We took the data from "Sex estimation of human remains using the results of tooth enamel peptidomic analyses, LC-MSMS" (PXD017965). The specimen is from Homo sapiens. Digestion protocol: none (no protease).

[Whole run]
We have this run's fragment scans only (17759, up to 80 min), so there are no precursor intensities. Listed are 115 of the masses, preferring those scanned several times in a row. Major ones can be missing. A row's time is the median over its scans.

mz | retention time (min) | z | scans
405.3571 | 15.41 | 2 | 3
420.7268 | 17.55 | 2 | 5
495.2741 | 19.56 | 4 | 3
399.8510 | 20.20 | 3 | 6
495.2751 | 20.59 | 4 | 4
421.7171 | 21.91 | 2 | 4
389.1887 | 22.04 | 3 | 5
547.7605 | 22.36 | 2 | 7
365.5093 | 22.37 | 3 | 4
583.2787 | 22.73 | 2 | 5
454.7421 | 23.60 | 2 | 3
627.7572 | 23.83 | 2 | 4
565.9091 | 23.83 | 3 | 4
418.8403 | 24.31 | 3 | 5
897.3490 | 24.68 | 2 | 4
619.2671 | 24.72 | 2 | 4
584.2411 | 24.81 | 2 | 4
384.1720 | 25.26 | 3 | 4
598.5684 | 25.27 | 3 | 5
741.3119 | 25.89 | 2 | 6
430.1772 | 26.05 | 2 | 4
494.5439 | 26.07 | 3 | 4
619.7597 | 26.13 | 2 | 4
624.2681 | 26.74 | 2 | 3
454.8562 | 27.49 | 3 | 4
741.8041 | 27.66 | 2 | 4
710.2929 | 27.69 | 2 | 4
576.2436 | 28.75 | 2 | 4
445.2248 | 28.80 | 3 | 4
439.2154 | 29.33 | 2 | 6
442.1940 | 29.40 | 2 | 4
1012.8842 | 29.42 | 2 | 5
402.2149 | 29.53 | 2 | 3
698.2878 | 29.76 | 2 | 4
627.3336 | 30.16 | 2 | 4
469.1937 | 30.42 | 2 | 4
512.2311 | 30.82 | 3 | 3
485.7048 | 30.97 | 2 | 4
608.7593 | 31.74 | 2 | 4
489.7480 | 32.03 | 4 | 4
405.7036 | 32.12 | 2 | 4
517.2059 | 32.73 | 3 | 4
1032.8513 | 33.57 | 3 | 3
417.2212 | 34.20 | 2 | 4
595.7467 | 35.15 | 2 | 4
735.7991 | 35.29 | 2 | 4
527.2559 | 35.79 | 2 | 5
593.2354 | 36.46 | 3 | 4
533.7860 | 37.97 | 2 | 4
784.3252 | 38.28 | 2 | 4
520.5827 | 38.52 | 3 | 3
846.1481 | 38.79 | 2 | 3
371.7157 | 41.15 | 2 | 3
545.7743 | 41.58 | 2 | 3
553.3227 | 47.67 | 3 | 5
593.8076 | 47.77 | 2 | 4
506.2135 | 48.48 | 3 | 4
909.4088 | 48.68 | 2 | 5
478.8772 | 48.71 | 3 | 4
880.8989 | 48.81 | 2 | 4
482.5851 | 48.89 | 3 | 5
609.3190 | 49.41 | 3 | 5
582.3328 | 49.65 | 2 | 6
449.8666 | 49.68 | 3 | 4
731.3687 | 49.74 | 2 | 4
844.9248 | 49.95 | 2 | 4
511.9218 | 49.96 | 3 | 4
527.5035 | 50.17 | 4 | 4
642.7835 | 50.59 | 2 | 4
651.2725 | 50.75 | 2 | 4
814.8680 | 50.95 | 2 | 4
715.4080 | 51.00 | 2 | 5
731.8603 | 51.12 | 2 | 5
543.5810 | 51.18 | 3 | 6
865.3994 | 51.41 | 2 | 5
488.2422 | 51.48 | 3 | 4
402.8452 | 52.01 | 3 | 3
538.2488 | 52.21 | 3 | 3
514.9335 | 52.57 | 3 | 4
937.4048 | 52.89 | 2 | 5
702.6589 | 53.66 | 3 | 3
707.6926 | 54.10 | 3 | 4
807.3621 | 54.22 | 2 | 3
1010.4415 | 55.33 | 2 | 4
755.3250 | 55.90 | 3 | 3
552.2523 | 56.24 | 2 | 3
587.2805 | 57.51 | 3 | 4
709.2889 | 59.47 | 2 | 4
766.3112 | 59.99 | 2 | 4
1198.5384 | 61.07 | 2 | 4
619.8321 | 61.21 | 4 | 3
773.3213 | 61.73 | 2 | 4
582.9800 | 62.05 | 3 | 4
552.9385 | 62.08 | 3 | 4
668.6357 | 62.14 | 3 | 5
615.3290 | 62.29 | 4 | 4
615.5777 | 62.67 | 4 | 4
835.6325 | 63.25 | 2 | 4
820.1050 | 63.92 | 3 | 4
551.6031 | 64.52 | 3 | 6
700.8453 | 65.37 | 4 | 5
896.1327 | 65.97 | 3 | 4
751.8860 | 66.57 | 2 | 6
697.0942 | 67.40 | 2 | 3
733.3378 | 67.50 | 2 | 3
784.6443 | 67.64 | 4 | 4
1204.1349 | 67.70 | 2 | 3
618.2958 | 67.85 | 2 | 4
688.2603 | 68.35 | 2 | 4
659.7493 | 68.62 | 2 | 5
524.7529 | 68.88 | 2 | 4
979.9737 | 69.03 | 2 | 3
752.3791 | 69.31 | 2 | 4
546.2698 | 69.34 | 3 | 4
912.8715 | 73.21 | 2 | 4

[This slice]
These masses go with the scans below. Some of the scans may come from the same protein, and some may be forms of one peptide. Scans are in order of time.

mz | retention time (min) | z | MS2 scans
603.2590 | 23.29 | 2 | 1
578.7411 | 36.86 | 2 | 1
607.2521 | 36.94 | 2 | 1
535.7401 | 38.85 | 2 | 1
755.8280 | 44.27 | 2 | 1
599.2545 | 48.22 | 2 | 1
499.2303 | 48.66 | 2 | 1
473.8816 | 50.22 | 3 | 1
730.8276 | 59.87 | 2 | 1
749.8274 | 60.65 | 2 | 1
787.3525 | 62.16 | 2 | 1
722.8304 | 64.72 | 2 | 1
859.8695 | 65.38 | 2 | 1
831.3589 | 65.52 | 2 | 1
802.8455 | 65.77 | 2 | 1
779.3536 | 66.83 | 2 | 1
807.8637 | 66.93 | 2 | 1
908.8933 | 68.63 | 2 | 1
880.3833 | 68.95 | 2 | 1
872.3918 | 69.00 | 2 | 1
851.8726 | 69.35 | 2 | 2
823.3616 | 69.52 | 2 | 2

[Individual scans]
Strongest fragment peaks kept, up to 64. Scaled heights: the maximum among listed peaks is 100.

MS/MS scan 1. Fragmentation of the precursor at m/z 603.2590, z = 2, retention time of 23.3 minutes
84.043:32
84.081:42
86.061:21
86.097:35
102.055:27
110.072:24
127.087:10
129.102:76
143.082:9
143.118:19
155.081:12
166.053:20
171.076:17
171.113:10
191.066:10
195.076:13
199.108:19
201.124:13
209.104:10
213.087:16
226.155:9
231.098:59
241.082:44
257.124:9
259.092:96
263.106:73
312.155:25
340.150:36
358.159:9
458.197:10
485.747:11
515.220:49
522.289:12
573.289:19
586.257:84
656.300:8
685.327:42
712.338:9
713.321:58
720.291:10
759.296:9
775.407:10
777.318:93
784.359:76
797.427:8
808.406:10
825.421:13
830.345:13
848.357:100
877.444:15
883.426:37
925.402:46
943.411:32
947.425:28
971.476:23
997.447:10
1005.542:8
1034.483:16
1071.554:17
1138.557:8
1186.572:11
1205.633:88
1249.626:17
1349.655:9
Proposed peptide: EEVAGGREDPM[Oxidation] [high]
Explained peaks: 166.053 [y1+ +M[Oxidation]] | 263.106 [y2+ +P] | 720.291 [y6+] | 777.318 [y7+ +G] | 848.357 [y8+ +A] | 947.425 [y9+ +V] | 259.092 [b2+ +EE] | 358.159 [b3+ +V] | 943.411 [b9+] | 199.108 [y2-CH4SO+] | 656.300 [y6-CH4SO+] | 713.321 [y7-CH4SO+] | 784.359 [y8-CH4SO+] | 830.345 [y8-H2O+] | 883.426 [y9-CH4SO+] | 241.082 [b2-H2O+] | 340.150 [b3-H2O+] | 925.402 [b9-H2O+] | 102.055 [a1+] | 231.098 [a2+] | 458.197 [int(GRED)] | 84.043 [Imm-E-H2O]

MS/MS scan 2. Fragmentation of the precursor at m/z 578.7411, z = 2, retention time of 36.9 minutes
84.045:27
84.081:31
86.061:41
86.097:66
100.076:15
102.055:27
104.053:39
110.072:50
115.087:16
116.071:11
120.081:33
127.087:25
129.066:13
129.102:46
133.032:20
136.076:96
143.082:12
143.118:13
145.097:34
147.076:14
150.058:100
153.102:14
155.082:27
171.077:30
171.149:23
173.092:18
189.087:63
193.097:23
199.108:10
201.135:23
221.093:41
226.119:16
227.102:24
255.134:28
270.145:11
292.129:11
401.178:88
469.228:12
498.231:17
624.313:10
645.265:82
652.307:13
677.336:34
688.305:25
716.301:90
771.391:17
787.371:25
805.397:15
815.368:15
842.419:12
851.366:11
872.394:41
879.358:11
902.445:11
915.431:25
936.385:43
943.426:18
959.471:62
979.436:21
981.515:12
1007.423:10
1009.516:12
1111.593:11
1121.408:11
Proposed peptide: REDPM[Oxidation]AYGAM [high]
Explained peaks: 150.058 [y1+ +M] | 221.093 [y2+ +A] | 401.178 [b3+ +RED] | 498.231 [b4+ +P] | 645.265 [b5+ +M[Oxidation]] | 716.301 [b6+ +A] | 879.358 [b7+ +Y] | 936.385 [b8+ +G] | 1007.423 [b9+ +A] | 652.307 [b6-CH4SO+] | 815.368 [b7-CH4SO+] | 872.394 [b8-CH4SO+] | 943.426 [b9-CH4SO+] | 688.305 [a6+] | 851.366 [a7+] | 292.129 [int(AYG)] | 84.045 [Imm-E-H2O] | 102.055 [Imm-E] | 104.053 [Imm-M] | 136.076 [Imm-Y]

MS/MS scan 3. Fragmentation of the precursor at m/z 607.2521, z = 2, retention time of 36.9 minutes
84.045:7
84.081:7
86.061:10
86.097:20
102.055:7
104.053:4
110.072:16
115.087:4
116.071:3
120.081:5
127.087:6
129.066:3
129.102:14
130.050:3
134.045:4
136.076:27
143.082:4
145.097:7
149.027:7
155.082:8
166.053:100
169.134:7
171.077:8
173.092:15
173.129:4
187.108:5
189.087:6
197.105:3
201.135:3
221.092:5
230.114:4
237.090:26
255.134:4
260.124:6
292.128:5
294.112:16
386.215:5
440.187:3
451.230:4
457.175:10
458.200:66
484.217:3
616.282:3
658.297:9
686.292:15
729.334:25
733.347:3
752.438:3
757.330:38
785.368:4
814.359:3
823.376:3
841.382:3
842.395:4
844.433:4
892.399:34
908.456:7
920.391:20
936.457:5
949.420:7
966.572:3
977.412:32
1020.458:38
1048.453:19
Proposed peptide: GREDPMAYGAM[Oxidation] [high]
Explained peaks: 166.053 [y1+ +M[Oxidation]] | 237.090 [y2+ +A] | 294.112 [y3+ +G] | 457.175 [y4+ +Y] | 458.200 [b4+] | 686.292 [b6+ +PM] | 757.330 [b7+ +A] | 920.391 [b8+ +Y] | 977.412 [b9+ +G] | 1048.453 [b10+ +A] | 173.092 [y2-CH4SO+] | 230.114 [y3-CH4SO+] | 197.105 [b2-NH3+] | 440.187 [b4-H2O+] | 658.297 [a6+] | 729.334 [a7+] | 892.399 [a8+] | 949.420 [a9+] | 1020.458 [a10+] | 129.066 [int(GA)] | 221.092 [int(YG)] | 292.128 [int(AYG)] | 84.045 [Imm-E-H2O] | 102.055 [Imm-E] | 104.053 [Imm-M] | 136.076 [Imm-Y]

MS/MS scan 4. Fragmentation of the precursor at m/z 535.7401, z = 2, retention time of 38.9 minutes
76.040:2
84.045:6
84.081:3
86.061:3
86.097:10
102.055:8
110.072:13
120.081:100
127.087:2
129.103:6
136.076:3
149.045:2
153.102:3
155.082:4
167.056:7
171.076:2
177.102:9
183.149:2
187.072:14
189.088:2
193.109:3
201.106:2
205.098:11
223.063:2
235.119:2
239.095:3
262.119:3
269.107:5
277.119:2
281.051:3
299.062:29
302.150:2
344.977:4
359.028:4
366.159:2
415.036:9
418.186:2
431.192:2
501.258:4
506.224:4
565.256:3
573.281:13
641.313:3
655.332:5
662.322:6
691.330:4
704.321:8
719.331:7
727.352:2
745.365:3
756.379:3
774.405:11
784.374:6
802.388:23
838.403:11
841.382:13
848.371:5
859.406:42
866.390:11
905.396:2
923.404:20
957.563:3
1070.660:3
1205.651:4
Proposed peptide: FGGM[Oxidation]RPGFEG [high]
Explained peaks: 76.040 [y1+ +G] | 506.224 [y5+] | 662.322 [y6+ +R] | 923.404 [y9+ +GGM[Oxidation]] | 205.098 [b2+ +FG] | 262.119 [b3+ +G] | 565.256 [b5+ +M[Oxidation]R] | 719.331 [b7+ +PG] | 866.390 [b8+ +F] | 187.072 [y2-H2O+] | 745.365 [y7-CH4SO+] | 802.388 [y8-CH4SO+] | 859.406 [y9-CH4SO+] | 905.396 [y9-H2O+] | 501.258 [b5-CH4SO+] | 655.332 [b7-CH4SO+] | 177.102 [a2+] | 691.330 [a7+] | 838.403 [a8+] | 302.150 [int(PGF)] | 418.186 [int(GGM[Oxidation]R)] | 431.192 [int(PGFE)] | 84.045 [Imm-E-H2O] | 102.055 [Imm-E] | 120.081 [Imm-F]

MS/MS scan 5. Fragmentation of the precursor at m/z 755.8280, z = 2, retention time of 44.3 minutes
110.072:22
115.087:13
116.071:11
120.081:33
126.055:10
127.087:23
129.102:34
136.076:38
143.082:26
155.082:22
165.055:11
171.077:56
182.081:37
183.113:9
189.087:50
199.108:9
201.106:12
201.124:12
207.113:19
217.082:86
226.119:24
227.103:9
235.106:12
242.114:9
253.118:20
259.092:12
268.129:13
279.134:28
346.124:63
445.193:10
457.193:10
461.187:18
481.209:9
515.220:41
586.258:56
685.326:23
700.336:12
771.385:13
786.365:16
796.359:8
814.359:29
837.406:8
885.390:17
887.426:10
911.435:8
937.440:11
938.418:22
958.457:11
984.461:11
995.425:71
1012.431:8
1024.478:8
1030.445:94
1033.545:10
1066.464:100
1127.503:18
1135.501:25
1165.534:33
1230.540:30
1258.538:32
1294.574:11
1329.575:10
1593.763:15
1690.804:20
Proposed peptide: SEEVAGGREDPMAY [high]
Explained peaks: 182.081 [y1+ +Y] | 253.118 [y2+ +A] | 481.209 [y4+ +PM] | 995.425 [y9+] | 1066.464 [y10+ +A] | 1165.534 [y11+ +V] | 1294.574 [y12+ +E] | 217.082 [b2+ +SE] | 346.124 [b3+ +E] | 445.193 [b4+ +V] | 1030.445 [b10+] | 1127.503 [b11+ +P] | 1258.538 [b12+ +M] | 1329.575 [b13+ +A] | 235.106 [y2-H2O+] | 1012.431 [b10-H2O+] | 189.087 [a2+] | 1230.540 [a12+] | 259.092 [int(EE)] | 136.076 [Imm-Y]

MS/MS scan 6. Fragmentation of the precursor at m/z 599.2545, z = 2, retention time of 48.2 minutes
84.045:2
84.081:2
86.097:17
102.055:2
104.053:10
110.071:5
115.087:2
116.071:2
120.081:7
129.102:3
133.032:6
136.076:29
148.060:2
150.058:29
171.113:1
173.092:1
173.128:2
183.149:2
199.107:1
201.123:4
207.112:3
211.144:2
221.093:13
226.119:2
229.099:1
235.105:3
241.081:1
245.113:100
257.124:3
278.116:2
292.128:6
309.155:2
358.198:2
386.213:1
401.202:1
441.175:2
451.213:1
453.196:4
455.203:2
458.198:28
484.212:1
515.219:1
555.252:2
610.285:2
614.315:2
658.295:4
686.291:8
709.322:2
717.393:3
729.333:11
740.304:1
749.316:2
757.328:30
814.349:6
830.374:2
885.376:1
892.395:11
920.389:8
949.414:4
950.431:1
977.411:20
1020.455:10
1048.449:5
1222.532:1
Against scan 3, the neutral mass is about 16.00 Da lighter. The peaks in common include scan 3's b4+, b6+, b7+, b8+, b9+ and b10+. Moved by the same mass: scan 3's y1+ to 150.058, y2+ to 221.093, y3+ to 278.116, y4+ to 441.175.
Proposed peptide: GREDPMAYGAM [high]
Explained peaks: 150.058 [y1+ +M] | 221.093 [y2+ +A] | 278.116 [y3+ +G] | 441.175 [y4+ +Y] | 740.304 [y7+ +PMA] | 458.198 [b4+] | 555.252 [b5+ +P] | 686.291 [b6+ +M] | 757.328 [b7+ +A] | 920.389 [b8+ +Y] | 977.411 [b9+ +G] | 1048.449 [b10+ +A] | 658.295 [a6+] | 729.333 [a7+] | 892.395 [a8+] | 949.414 [a9+] | 1020.455 [a10+] | 207.112 [int(AY-CO)] | 229.099 [int(PM)] | 235.105 [int(AY)] | 292.128 [int(AYG)] | 84.045 [Imm-E-H2O] | 102.055 [Imm-E] | 104.053 [Imm-M] | 136.076 [Imm-Y]

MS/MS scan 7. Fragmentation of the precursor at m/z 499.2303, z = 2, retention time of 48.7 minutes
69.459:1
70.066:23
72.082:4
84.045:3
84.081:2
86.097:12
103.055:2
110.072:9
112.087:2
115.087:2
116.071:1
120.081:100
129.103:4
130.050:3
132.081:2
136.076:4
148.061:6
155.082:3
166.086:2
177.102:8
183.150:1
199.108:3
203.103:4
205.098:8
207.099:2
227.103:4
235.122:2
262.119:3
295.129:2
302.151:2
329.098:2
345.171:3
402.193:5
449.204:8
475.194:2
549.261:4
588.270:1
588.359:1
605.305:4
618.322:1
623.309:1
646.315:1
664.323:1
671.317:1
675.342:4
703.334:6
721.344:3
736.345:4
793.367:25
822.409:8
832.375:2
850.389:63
Relative to scan 4, the neutral mass is about 73.02 Da lighter. The peaks in common include scan 4's b2+ and b3+. Shifted by that mass: that scan's b7+ to 646.315 (b6+ here).
Proposed peptide: FGGMRPGFE [high]
Explained peaks: 148.061 [y1+ +E] | 295.129 [y2+ +F] | 449.204 [y4+ +PG] | 605.305 [y5+ +R] | 736.345 [y6+ +M] | 793.367 [y7+ +G] | 205.098 [b2+ +FG] | 262.119 [b3+ +G] | 549.261 [b5+ +MR] | 646.315 [b6+ +P] | 703.334 [b7+ +G] | 130.050 [y1-H2O+] | 832.375 [y8-H2O+] | 177.102 [a2+] | 618.322 [a6+] | 675.342 [a7+] | 155.082 [int(PG)] | 302.151 [int(PGF)] | 345.171 [int(GMR)] | 402.193 [int(GGMR)] | 70.066 [Imm-P] | 84.045 [Imm-E-H2O] | 112.087 [Imm-R-NH3] | 120.081 [Imm-F]

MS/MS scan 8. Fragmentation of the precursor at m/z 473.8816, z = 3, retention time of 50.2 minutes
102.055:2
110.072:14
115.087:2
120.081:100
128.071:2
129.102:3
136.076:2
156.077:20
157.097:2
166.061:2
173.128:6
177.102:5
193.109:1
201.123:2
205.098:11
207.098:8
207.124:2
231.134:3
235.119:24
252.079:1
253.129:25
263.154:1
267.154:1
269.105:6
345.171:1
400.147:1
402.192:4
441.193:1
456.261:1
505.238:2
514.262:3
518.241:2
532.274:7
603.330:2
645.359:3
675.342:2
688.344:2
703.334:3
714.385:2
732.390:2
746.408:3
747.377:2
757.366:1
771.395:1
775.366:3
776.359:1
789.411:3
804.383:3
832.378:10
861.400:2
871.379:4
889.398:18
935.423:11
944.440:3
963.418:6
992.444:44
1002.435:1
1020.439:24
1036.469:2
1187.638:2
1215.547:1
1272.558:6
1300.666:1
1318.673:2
Against scan 7, the neutral mass is about 422.18 Da heavier. Recurring here: that scan's b2+ and b7+. Moved by the same mass: scan 7's y4+ to 871.379 (y8+ here), y7+ to 1215.547 (y11+ here).
Proposed peptide: FGGMRPGFEGMPH [high]
Explained peaks: 156.077 [y1+ +H] | 253.129 [y2+ +P] | 441.193 [y4+ +GM] | 871.379 [y8+] | 1215.547 [y11+ +GMR] | 1272.558 [y12+ +G] | 205.098 [b2+ +FG] | 703.334 [b7+] | 1036.469 [b10+ +FEG] | 235.119 [y2-H2O+] | 505.238 [y9-H2O++] | 177.102 [a2+] | 675.342 [a7+] | 345.171 [int(GMR)] | 402.192 [int(GGMR)] | 102.055 [Imm-E] | 110.072 [Imm-H] | 120.081 [Imm-F]

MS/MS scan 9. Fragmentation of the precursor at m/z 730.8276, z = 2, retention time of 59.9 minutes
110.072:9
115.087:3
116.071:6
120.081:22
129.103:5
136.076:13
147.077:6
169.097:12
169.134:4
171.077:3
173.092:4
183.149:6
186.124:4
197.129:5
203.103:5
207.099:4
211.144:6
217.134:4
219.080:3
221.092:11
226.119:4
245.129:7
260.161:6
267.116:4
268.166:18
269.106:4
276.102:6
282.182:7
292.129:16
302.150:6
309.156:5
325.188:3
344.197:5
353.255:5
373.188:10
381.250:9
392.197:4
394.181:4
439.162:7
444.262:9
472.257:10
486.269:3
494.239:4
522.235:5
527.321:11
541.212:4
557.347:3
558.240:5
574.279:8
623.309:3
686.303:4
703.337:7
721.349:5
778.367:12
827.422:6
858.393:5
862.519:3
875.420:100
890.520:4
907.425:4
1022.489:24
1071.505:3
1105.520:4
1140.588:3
Proposed peptide: YGAM[Oxidation]FPGFGGMRPG [high]
Explained peaks: 173.092 [y2+ +PG] | 574.279 [y6+] | 721.349 [y7+ +F] | 778.367 [y8+ +G] | 875.420 [y9+ +P] | 1022.489 [y10+ +F] | 221.092 [b2+ +YG] | 292.129 [b3+ +A] | 439.162 [b4+ +M[Oxidation]] | 858.393 [y9-NH3+] | 1105.520 [y11-CH4SO+] | 522.235 [b5-CH4SO+] | 217.134 [int(FP-CO)] | 219.080 [int(AM[Oxidation])] | 245.129 [int(FP)] | 276.102 [int(GAM[Oxidation])] | 302.150 [int(FPG)] | 120.081 [Imm-F] | 136.076 [Imm-Y]

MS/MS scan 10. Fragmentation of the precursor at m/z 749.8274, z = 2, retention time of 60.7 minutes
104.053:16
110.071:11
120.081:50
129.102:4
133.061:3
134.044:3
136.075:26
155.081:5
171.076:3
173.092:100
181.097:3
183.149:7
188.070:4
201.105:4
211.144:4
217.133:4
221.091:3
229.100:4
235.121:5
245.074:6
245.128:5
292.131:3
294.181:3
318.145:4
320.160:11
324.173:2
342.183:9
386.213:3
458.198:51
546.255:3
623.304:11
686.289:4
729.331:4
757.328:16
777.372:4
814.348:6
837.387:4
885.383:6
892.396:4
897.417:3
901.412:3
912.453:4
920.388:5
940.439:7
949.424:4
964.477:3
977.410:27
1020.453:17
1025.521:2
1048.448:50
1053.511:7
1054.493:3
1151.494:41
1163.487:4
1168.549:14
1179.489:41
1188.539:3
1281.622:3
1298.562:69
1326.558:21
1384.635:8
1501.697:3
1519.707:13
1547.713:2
Compared with scan 6, this peptide measures about 301.15 Da heavier. Shared peaks include that scan's b4+, b6+, b7+, b8+, b9+ and b10+.
Proposed peptide: GREDPMAYGAMFPG [high]
Explained peaks: 173.092 [y2+ +PG] | 320.160 [y3+ +F] | 458.198 [b4+] | 686.289 [b6+ +PM] | 757.328 [b7+ +A] | 920.388 [b8+ +Y] | 977.410 [b9+ +G] | 1048.448 [b10+ +A] | 1179.489 [b11+ +M] | 1326.558 [b12+ +F] | 155.081 [y2-H2O+] | 729.331 [a7+] | 892.396 [a8+] | 1020.453 [a10+] | 1151.494 [a11+] | 1298.562 [a12+] | 201.105 [int(PM-CO)] | 217.133 [int(FP-CO)] | 221.091 [int(YG)] | 229.100 [int(PM)] | 245.074 [int(ED)] | 245.128 [int(FP)] | 104.053 [Imm-M] | 120.081 [Imm-F] | 136.075 [Imm-Y]

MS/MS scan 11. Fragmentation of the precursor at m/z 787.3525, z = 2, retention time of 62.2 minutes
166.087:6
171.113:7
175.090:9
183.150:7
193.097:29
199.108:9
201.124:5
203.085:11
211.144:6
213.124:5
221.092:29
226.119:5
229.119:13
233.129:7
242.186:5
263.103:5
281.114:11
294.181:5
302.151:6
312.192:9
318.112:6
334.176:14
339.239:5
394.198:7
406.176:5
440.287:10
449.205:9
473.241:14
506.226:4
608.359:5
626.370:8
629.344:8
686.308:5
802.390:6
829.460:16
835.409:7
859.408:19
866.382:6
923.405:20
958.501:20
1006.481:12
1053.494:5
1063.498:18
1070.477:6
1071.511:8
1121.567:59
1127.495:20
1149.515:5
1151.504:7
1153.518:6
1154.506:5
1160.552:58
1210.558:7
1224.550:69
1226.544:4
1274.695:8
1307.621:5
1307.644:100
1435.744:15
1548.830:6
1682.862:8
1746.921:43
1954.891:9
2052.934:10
Proposed peptide: AMFPGFGGM[Oxidation]RPGFEG [high]
Explained peaks: 506.226 [y5+] | 866.382 [y8+ +GM[Oxidation]R] | 923.405 [y9+ +G] | 1070.477 [y10+ +F] | 1127.495 [y11+ +G] | 1224.550 [y12+ +P] | 686.308 [y13++ +F] | 203.085 [b2+ +AM] | 802.390 [y8-CH4SO+] | 859.408 [y9-CH4SO+] | 1006.481 [y10-CH4SO+] | 1063.498 [y11-CH4SO+] | 1160.552 [y12-CH4SO+] | 1307.621 [y13-CH4SO+] | 175.090 [a2+]

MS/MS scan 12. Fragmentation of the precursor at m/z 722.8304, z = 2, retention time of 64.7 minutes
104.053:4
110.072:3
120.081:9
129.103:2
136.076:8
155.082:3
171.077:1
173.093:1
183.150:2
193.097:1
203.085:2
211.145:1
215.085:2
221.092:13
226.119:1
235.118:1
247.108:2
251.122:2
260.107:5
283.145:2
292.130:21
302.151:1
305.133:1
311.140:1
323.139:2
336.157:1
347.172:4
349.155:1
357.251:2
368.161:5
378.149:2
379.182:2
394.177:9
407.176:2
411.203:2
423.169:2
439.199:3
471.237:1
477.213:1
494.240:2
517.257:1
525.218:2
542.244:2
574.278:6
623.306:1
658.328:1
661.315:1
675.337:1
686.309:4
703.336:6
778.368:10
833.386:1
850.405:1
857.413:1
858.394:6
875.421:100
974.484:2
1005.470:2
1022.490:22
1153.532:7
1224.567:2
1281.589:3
Against scan 9, the neutral mass is about 15.99 Da lighter. The peaks in common include scan 9's b2+, b3+, y2+, y6+, y8+, y9+ and y10+. Shifted by that mass: scan 9's b4+ to 423.169.
Proposed peptide: YGAMFPGFGGMRPG [high]
Explained peaks: 173.093 [y2+ +PG] | 517.257 [y5+ +GMR] | 574.278 [y6+ +G] | 778.368 [y8+ +GF] | 875.421 [y9+ +P] | 1022.490 [y10+ +F] | 1153.532 [y11+ +M] | 1224.567 [y12+ +A] | 1281.589 [y13+ +G] | 221.092 [b2+ +YG] | 292.130 [b3+ +A] | 423.169 [b4+ +M] | 155.082 [y2-H2O+] | 858.394 [y9-NH3+] | 1005.470 [y10-NH3+] | 193.097 [a2+] | 203.085 [int(AM)] | 260.107 [int(GAM)] | 302.151 [int(FPG)] | 407.176 [int(GAMF)] | 104.053 [Imm-M] | 120.081 [Imm-F] | 136.076 [Imm-Y]

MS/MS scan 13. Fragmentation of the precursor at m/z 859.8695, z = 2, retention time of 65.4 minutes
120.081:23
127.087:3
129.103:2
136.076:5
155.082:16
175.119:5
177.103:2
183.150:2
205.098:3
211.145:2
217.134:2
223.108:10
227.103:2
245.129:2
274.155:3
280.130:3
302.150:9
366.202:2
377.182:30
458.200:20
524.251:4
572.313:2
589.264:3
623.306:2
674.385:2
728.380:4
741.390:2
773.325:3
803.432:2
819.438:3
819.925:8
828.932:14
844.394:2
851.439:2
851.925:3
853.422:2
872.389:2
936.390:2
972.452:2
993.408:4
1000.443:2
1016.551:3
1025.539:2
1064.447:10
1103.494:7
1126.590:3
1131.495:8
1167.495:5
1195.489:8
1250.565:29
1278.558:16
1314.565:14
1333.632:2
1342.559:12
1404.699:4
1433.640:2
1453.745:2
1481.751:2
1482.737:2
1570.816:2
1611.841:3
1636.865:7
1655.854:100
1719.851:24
Proposed peptide: GREDPM[Oxidation]AYGAMFPGFG [high]
Explained peaks: 223.108 [y2+ +FG] | 280.130 [y3+ +G] | 377.182 [y4+ +P] | 524.251 [y5+ +F] | 458.200 [b4+] | 773.325 [b7+ +PM[Oxidation]A] | 936.390 [b8+ +Y] | 993.408 [b9+ +G] | 1064.447 [b10+ +A] | 1195.489 [b11+ +M] | 1342.559 [b12+ +F] | 205.098 [y2-H2O+] | 872.389 [b8-CH4SO+] | 1000.443 [b10-CH4SO+] | 1131.495 [b11-CH4SO+] | 1278.558 [b12-CH4SO+] | 1167.495 [a11+] | 1314.565 [a12+] | 302.150 [int(FPG)] | 120.081 [Imm-F] | 136.076 [Imm-Y]

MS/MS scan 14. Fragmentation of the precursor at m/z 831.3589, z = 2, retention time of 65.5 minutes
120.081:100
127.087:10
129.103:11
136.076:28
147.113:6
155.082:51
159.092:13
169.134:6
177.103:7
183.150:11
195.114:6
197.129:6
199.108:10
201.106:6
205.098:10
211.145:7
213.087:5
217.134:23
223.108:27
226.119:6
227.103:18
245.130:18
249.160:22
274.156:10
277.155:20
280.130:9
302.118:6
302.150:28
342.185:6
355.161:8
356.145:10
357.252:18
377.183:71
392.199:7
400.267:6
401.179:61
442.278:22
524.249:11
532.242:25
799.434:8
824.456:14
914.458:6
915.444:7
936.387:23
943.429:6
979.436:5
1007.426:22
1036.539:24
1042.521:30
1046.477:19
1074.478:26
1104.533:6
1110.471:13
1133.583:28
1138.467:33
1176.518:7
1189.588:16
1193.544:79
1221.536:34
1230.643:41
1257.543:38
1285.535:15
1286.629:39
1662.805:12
Relative to scan 13, the neutral mass is about 57.02 Da lighter. Shared peaks include that scan's y2+, y3+, y4+ and y5+. Moved by the same mass: that scan's b4+ to 401.179 (b3+ here), b9+ to 936.387 (b8+ here), b10+ to 1007.426 (b9+ here), b11+ to 1138.467 (b10+ here), b12+ to 1285.535 (b11+ here).
Proposed peptide: REDPM[Oxidation]AYGAMFPGFG [high]
Explained peaks: 223.108 [y2+ +FG] | 280.130 [y3+ +G] | 377.183 [y4+ +P] | 524.249 [y5+ +F] | 401.179 [b3+ +RED] | 936.387 [b8+] | 1007.426 [b9+ +A] | 1138.467 [b10+ +M] | 1285.535 [b11+ +F] | 205.098 [y2-H2O+] | 943.429 [b9-CH4SO+] | 1221.536 [b11-CH4SO+] | 979.436 [a9+] | 1110.471 [a10+] | 1257.543 [a11+] | 302.150 [int(FPG)] | 120.081 [Imm-F] | 136.076 [Imm-Y]

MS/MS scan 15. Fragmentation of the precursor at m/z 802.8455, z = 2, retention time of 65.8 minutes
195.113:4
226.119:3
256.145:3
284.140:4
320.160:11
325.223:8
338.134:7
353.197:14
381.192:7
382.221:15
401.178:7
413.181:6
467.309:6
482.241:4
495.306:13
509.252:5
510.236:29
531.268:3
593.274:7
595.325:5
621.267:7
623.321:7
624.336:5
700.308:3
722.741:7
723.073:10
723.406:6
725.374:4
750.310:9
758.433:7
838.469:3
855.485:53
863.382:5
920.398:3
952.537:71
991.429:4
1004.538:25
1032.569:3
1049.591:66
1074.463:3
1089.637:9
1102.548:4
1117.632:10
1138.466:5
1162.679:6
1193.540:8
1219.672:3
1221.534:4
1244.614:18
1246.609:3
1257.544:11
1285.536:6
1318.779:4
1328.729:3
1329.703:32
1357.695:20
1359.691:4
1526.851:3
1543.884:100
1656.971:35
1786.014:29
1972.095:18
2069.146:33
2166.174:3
Compared with scan 14, this peptide measures about 57.03 Da lighter. Shared peaks include scan 14's b3+, b10+ and b11+. Moved by the same mass: scan 14's y4+ to 320.160 (y3+ here).
Proposed peptide: REDPMAYGAM[Oxidation]FPGF [fairly high]
Explained peaks: 320.160 [y3+ +PGF] | 401.178 [b3+ +RED] | 700.308 [b6+ +PMA] | 920.398 [b8+ +YG] | 991.429 [b9+ +A] | 1138.466 [b10+ +M[Oxidation]] | 1285.536 [b11+ +F] | 1074.463 [b10-CH4SO+] | 1221.534 [b11-CH4SO+] | 1257.544 [a11+]

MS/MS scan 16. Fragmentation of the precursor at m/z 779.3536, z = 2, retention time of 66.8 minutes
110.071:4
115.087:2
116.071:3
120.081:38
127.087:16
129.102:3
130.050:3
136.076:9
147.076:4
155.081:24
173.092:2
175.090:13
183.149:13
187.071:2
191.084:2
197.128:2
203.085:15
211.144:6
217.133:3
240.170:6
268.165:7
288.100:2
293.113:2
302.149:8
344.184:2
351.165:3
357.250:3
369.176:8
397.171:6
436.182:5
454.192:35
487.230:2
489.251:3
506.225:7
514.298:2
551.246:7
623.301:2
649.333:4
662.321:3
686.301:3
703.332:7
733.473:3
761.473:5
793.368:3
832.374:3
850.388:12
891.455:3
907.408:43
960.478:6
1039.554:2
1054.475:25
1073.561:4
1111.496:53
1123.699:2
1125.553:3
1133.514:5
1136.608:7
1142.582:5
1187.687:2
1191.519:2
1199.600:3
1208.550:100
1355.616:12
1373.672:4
Relative to scan 11, this peptide measures about 16.00 Da lighter. The peaks in common include scan 11's b2+ and y5+. Moved by the same mass: scan 11's y8+ to 850.388, y9+ to 907.408, y10+ to 1054.475, y11+ to 1111.496, y12+ to 1208.550.
Proposed peptide: AMFPGFGGMRPGFEG [high]
Explained peaks: 506.225 [y5+] | 662.321 [y6+ +R] | 793.368 [y7+ +M] | 850.388 [y8+ +G] | 907.408 [y9+ +G] | 1054.475 [y10+ +F] | 1111.496 [y11+ +G] | 1208.550 [y12+ +P] | 1355.616 [y13+ +F] | 203.085 [b2+ +AM] | 187.071 [y2-H2O+] | 832.374 [y8-H2O+] | 1191.519 [y12-NH3+] | 175.090 [a2+] | 127.087 [int(PG-CO)] | 155.081 [int(PG)] | 302.149 [int(FPG)] | 120.081 [Imm-F]

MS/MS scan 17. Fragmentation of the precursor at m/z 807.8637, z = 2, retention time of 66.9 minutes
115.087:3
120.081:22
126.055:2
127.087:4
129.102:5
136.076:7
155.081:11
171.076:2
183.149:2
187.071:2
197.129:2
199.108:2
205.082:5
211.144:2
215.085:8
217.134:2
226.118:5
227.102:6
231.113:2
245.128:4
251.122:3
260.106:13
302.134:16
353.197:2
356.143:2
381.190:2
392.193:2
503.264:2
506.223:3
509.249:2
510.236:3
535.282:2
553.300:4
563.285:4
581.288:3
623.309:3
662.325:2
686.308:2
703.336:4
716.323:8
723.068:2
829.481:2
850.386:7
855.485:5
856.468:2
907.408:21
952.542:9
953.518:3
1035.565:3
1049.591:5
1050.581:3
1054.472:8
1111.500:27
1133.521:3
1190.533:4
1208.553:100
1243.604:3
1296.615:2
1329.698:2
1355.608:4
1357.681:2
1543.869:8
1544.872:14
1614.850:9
Against scan 16, the neutral mass is about 57.02 Da heavier. The peaks in common include that scan's y5+, y6+, y8+, y9+, y10+, y11+, y12+ and y13+. Shifted by that mass: scan 16's b2+ to 260.106 (b3+ here).
Proposed peptide: GAMFPGFGGMRPGFEG [high]
Explained peaks: 205.082 [y2+ +EG] | 506.223 [y5+ +PGF] | 662.325 [y6+ +R] | 850.386 [y8+ +GM] | 907.408 [y9+ +G] | 1054.472 [y10+ +F] | 1111.500 [y11+ +G] | 1208.553 [y12+ +P] | 1355.608 [y13+ +F] | 260.106 [b3+ +GAM] | 187.071 [y2-H2O+] | 1190.533 [y12-H2O+] | 127.087 [int(PG-CO)] | 155.081 [int(PG)] | 217.134 [int(FP-CO)] | 245.128 [int(FP)] | 120.081 [Imm-F]

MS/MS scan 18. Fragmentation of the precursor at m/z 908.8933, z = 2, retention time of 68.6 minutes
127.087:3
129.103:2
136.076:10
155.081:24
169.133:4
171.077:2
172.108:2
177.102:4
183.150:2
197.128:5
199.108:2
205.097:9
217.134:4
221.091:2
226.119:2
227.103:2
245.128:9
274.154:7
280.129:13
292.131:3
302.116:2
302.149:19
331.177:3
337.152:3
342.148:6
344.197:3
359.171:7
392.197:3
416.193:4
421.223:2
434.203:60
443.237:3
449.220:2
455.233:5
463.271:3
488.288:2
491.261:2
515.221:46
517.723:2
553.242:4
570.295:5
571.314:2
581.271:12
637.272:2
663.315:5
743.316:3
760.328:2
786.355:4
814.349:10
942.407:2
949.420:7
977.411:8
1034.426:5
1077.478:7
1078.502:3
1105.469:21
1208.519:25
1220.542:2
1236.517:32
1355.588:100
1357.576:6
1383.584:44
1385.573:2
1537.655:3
Proposed peptide: GGREDPMAYGAMFPGFGG [high]
Explained peaks: 280.129 [y3+ +FGG] | 337.152 [y4+ +G] | 434.203 [y5+ +P] | 581.271 [y6+ +F] | 515.221 [b5+] | 743.316 [b7+ +PM] | 814.349 [b8+ +A] | 977.411 [b9+ +Y] | 1034.426 [b10+ +G] | 517.723 [b10++] | 1105.469 [b11+ +A] | 553.242 [b11++] | 1236.517 [b12+ +M] | 1383.584 [b13+ +F] | 1537.655 [b15+ +PG] | 760.328 [b15-H2O++] | 786.355 [a8+] | 949.420 [a9+] | 1077.478 [a11+] | 1208.519 [a12+] | 1355.588 [a13+] | 127.087 [int(PG-CO)] | 155.081 [int(PG)] | 177.102 [int(GF-CO)] | 205.097 [int(GF)] | 217.134 [int(FP-CO)] | 221.091 [int(YG)] | 245.128 [int(FP)] | 292.131 [int(AYG)] | 302.149 [int(FPG)] | 359.171 [int(PGFG)] | 449.220 [int(FPGF)] | 136.076 [Imm-Y]

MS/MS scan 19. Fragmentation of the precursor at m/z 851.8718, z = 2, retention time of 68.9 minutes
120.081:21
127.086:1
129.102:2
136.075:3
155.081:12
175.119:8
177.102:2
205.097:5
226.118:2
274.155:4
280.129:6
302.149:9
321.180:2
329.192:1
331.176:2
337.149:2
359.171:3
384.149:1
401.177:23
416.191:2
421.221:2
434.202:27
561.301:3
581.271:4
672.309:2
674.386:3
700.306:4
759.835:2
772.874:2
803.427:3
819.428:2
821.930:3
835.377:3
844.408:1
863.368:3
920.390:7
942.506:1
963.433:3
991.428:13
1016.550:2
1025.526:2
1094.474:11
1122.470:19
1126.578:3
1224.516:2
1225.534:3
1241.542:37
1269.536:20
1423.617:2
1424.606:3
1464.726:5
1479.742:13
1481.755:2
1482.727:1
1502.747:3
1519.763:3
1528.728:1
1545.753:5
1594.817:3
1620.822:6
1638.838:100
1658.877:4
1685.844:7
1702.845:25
Compared with scan 18, this peptide measures about 114.04 Da lighter. The peaks in common include that scan's y3+, y4+, y5+ and y6+. Moved by the same mass: that scan's b5+ to 401.177 (b3+ here), b8+ to 700.306 (b6+ here), b9+ to 863.368 (b7+ here), b10+ to 920.390 (b8+ here), b11+ to 991.428 (b9+ here).
Proposed peptide: REDPMAYGAMFPGFGG [high]
Explained peaks: 280.129 [y3+ +FGG] | 337.149 [y4+ +G] | 434.202 [y5+ +P] | 581.271 [y6+ +F] | 401.177 [b3+ +RED] | 700.306 [b6+ +PMA] | 863.368 [b7+ +Y] | 920.390 [b8+ +G] | 991.428 [b9+ +A] | 1122.470 [b10+ +M] | 1269.536 [b11+ +F] | 1423.617 [b13+ +PG] | 384.149 [b3-NH3+] | 672.309 [a6+] | 835.377 [a7+] | 963.433 [a9+] | 1094.474 [a10+] | 1241.542 [a11+] | 302.149 [int(FPG)] | 359.171 [int(PGFG)] | 120.081 [Imm-F] | 136.075 [Imm-Y]

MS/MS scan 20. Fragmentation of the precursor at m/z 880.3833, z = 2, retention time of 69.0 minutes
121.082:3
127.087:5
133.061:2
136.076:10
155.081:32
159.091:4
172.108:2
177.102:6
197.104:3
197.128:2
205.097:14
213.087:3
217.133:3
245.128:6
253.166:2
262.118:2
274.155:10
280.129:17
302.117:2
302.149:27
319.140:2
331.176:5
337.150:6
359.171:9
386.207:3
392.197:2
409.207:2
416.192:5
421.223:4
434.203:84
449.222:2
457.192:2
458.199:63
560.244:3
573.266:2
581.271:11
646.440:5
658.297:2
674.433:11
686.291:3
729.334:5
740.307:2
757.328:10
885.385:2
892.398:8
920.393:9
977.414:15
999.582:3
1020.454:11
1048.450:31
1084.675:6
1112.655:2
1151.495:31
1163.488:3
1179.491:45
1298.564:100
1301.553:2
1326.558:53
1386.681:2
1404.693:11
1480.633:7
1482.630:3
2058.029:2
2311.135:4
Against scan 18, the neutral mass is about 57.02 Da lighter. The peaks in common include that scan's y3+, y4+, y5+ and y6+. Moved by the same mass: that scan's b5+ to 458.199 (b4+ here), b7+ to 686.291 (b6+ here), b8+ to 757.328 (b7+ here), b9+ to 920.393 (b8+ here), b10+ to 977.414 (b9+ here).
Proposed peptide: GREDPMAYGAMFPGFGG [high]
Explained peaks: 133.061 [y2+ +GG] | 280.129 [y3+ +F] | 337.150 [y4+ +G] | 434.203 [y5+ +P] | 581.271 [y6+ +F] | 458.199 [b4+] | 686.291 [b6+ +PM] | 757.328 [b7+ +A] | 920.393 [b8+ +Y] | 977.414 [b9+ +G] | 1048.450 [b10+ +A] | 1179.491 [b11+ +M] | 1326.558 [b12+ +F] | 1480.633 [b14+ +PG] | 262.118 [y3-H2O+] | 319.140 [y4-H2O+] | 197.104 [b2-NH3+] | 740.307 [b7-NH3+] | 658.297 [a6+] | 729.334 [a7+] | 892.398 [a8+] | 1020.454 [a10+] | 1151.495 [a11+] | 1298.564 [a12+] | 127.087 [int(PG-CO)] | 155.081 [int(PG)] | 177.102 [int(GF-CO)] | 205.097 [int(GF)] | 213.087 [int(DP)] | 217.133 [int(FP-CO)] | 245.128 [int(FP)] | 302.149 [int(FPG)] | 359.171 [int(PGFG)] | 136.076 [Imm-Y]

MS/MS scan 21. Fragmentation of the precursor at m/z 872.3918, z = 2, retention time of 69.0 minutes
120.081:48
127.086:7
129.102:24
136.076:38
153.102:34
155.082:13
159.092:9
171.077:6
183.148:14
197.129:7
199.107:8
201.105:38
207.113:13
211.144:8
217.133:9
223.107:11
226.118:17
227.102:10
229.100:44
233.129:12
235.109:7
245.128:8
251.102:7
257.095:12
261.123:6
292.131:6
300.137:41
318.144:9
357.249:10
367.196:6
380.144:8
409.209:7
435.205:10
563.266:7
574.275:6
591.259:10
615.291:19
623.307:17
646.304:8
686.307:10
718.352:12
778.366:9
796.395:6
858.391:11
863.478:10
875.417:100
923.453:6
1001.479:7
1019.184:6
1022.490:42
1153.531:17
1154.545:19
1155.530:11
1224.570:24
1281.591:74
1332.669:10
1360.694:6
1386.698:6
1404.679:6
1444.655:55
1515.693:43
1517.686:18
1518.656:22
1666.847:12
Against scan 12, this peptide measures about 299.12 Da heavier. Recurring here: that scan's y6+, y8+, y9+, y10+, y11+, y12+ and y13+. Moved by the same mass: that scan's b3+ to 591.259 (b6+ here).
Proposed peptide: PMAYGAMFPGFGGMRPG [high]
Explained peaks: 574.275 [y6+] | 778.366 [y8+ +GF] | 875.417 [y9+ +P] | 1022.490 [y10+ +F] | 1153.531 [y11+ +M] | 1224.570 [y12+ +A] | 1281.591 [y13+ +G] | 1444.655 [y14+ +Y] | 1515.693 [y15+ +A] | 229.100 [b2+ +PM] | 300.137 [b3+ +A] | 591.259 [b6+ +YGA] | 155.082 [y2-H2O+] | 858.391 [y9-NH3+] | 201.105 [a2+] | 563.266 [a6+] | 207.113 [int(AY-CO)] | 217.133 [int(FP-CO)] | 235.109 [int(AY)] | 245.128 [int(FP)] | 292.131 [int(AYG)] | 120.081 [Imm-F] | 136.076 [Imm-Y]

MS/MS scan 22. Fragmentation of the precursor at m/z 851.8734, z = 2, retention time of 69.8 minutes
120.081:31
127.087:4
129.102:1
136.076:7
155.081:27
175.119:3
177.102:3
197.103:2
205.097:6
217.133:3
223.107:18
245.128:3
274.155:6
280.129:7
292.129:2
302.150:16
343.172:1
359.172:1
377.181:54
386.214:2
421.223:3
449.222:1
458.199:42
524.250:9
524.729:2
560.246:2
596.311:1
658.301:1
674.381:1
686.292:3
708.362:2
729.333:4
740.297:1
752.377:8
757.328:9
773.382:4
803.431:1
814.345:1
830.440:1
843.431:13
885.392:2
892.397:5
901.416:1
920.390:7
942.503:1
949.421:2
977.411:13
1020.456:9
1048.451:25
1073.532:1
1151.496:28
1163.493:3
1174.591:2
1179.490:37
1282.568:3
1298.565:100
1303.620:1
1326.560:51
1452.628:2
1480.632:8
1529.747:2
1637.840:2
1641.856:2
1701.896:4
Relative to scan 13, the neutral mass is about 15.99 Da lighter. Recurring here: that scan's b4+, y2+, y3+, y4+ and y5+. Shifted by that mass: scan 13's b7+ to 757.328, b8+ to 920.390, b9+ to 977.411, b10+ to 1048.451, b11+ to 1179.490.
Proposed peptide: GREDPMAYGAMFPGFG [high]
Explained peaks: 223.107 [y2+ +FG] | 280.129 [y3+ +G] | 377.181 [y4+ +P] | 524.250 [y5+ +F] | 343.172 [b3+ +GRE] | 458.199 [b4+ +D] | 686.292 [b6+ +PM] | 757.328 [b7+ +A] | 920.390 [b8+ +Y] | 977.411 [b9+ +G] | 1048.451 [b10+ +A] | 524.729 [b10++] | 1179.490 [b11+ +M] | 1326.560 [b12+ +F] | 1480.632 [b14+ +PG] | 205.097 [y2-H2O+] | 359.172 [y4-H2O+] | 197.103 [b2-NH3+] | 740.297 [b7-NH3+] | 658.301 [a6+] | 729.333 [a7+] | 892.397 [a8+] | 949.421 [a9+] | 1020.456 [a10+] | 1151.496 [a11+] | 1298.565 [a12+] | 127.087 [int(PG-CO)] | 155.081 [int(PG)] | 217.133 [int(FP-CO)] | 245.128 [int(FP)] | 292.129 [int(AYG)] | 302.150 [int(FPG)] | 120.081 [Imm-F] | 136.076 [Imm-Y]

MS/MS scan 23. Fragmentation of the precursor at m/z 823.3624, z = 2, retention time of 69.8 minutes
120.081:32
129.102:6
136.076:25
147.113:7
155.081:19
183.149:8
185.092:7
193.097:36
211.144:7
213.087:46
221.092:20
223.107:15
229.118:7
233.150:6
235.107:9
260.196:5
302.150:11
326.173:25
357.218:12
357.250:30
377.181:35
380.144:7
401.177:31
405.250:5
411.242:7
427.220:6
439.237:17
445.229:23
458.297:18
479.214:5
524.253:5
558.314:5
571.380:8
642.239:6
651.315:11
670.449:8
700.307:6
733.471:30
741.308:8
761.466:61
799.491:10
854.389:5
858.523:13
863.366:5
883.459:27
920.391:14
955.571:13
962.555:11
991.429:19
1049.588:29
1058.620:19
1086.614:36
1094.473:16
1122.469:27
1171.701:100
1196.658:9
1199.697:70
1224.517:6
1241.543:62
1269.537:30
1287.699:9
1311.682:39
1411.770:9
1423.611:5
Against scan 14, this peptide measures about 15.99 Da lighter. Shared peaks include that scan's b3+, y2+, y4+ and y5+. Shifted by that mass: scan 14's b8+ to 920.391, b9+ to 991.429, b10+ to 1122.469, b11+ to 1269.537.
Proposed peptide: REDPMAYGAMFPGFG [high]
Explained peaks: 223.107 [y2+ +FG] | 377.181 [y4+ +PG] | 524.253 [y5+ +F] | 401.177 [b3+ +RED] | 700.307 [b6+ +PMA] | 863.366 [b7+ +Y] | 920.391 [b8+ +G] | 991.429 [b9+ +A] | 1122.469 [b10+ +M] | 1269.537 [b11+ +F] | 1423.611 [b13+ +PG] | 1094.473 [a10+] | 1241.543 [a11+] | 302.150 [int(FPG)] | 120.081 [Imm-F] | 136.076 [Imm-Y]

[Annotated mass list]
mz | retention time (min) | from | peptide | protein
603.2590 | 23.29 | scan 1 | EEVAGGREDPM[Oxidation] | AMBN
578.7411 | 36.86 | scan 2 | REDPM[Oxidation]AYGAM | AMBN
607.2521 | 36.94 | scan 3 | GREDPMAYGAM[Oxidation] | AMBN
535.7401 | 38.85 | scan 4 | FGGM[Oxidation]RPGFEG | AMBN
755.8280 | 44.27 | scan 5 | SEEVAGGREDPMAY | AMBN
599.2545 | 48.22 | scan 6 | GREDPMAYGAM | AMBN
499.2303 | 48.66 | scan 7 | FGGMRPGFE | AMBN
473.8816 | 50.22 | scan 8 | FGGMRPGFEGMPH | AMBN
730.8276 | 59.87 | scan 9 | YGAM[Oxidation]FPGFGGMRPG | AMBN
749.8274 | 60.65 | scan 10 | GREDPMAYGAMFPG | AMBN
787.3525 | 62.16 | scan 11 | AMFPGFGGM[Oxidation]RPGFEG | AMBN
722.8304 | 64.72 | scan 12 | YGAMFPGFGGMRPG | AMBN
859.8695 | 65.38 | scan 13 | GREDPM[Oxidation]AYGAMFPGFG | AMBN
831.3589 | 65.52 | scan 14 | REDPM[Oxidation]AYGAMFPGFG | AMBN
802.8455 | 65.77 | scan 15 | REDPMAYGAM[Oxidation]FPGF | AMBN
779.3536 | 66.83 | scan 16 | AMFPGFGGMRPGFEG | AMBN
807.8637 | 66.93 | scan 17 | GAMFPGFGGMRPGFEG | AMBN
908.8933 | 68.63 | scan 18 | GGREDPMAYGAMFPGFGG | AMBN
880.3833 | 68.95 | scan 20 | GREDPMAYGAMFPGFGG | AMBN
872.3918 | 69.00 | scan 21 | PMAYGAMFPGFGGMRPG | AMBN
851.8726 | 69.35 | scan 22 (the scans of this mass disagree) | GREDPMAYGAMFPGFG | AMBN
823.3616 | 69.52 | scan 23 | REDPMAYGAMFPGFG | AMBN

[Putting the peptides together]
- Scans 1, 2, 3, 4, 5, 6, 7, 8, 9, 10, 11, 12, 13, 14, 15, 16, 17, 18, 19, 20, 21, 22 and 23: 18 peptides of Ameloblastin (AMBN, Q9NP70). These scans cover residues 262-294 of its 447 residues.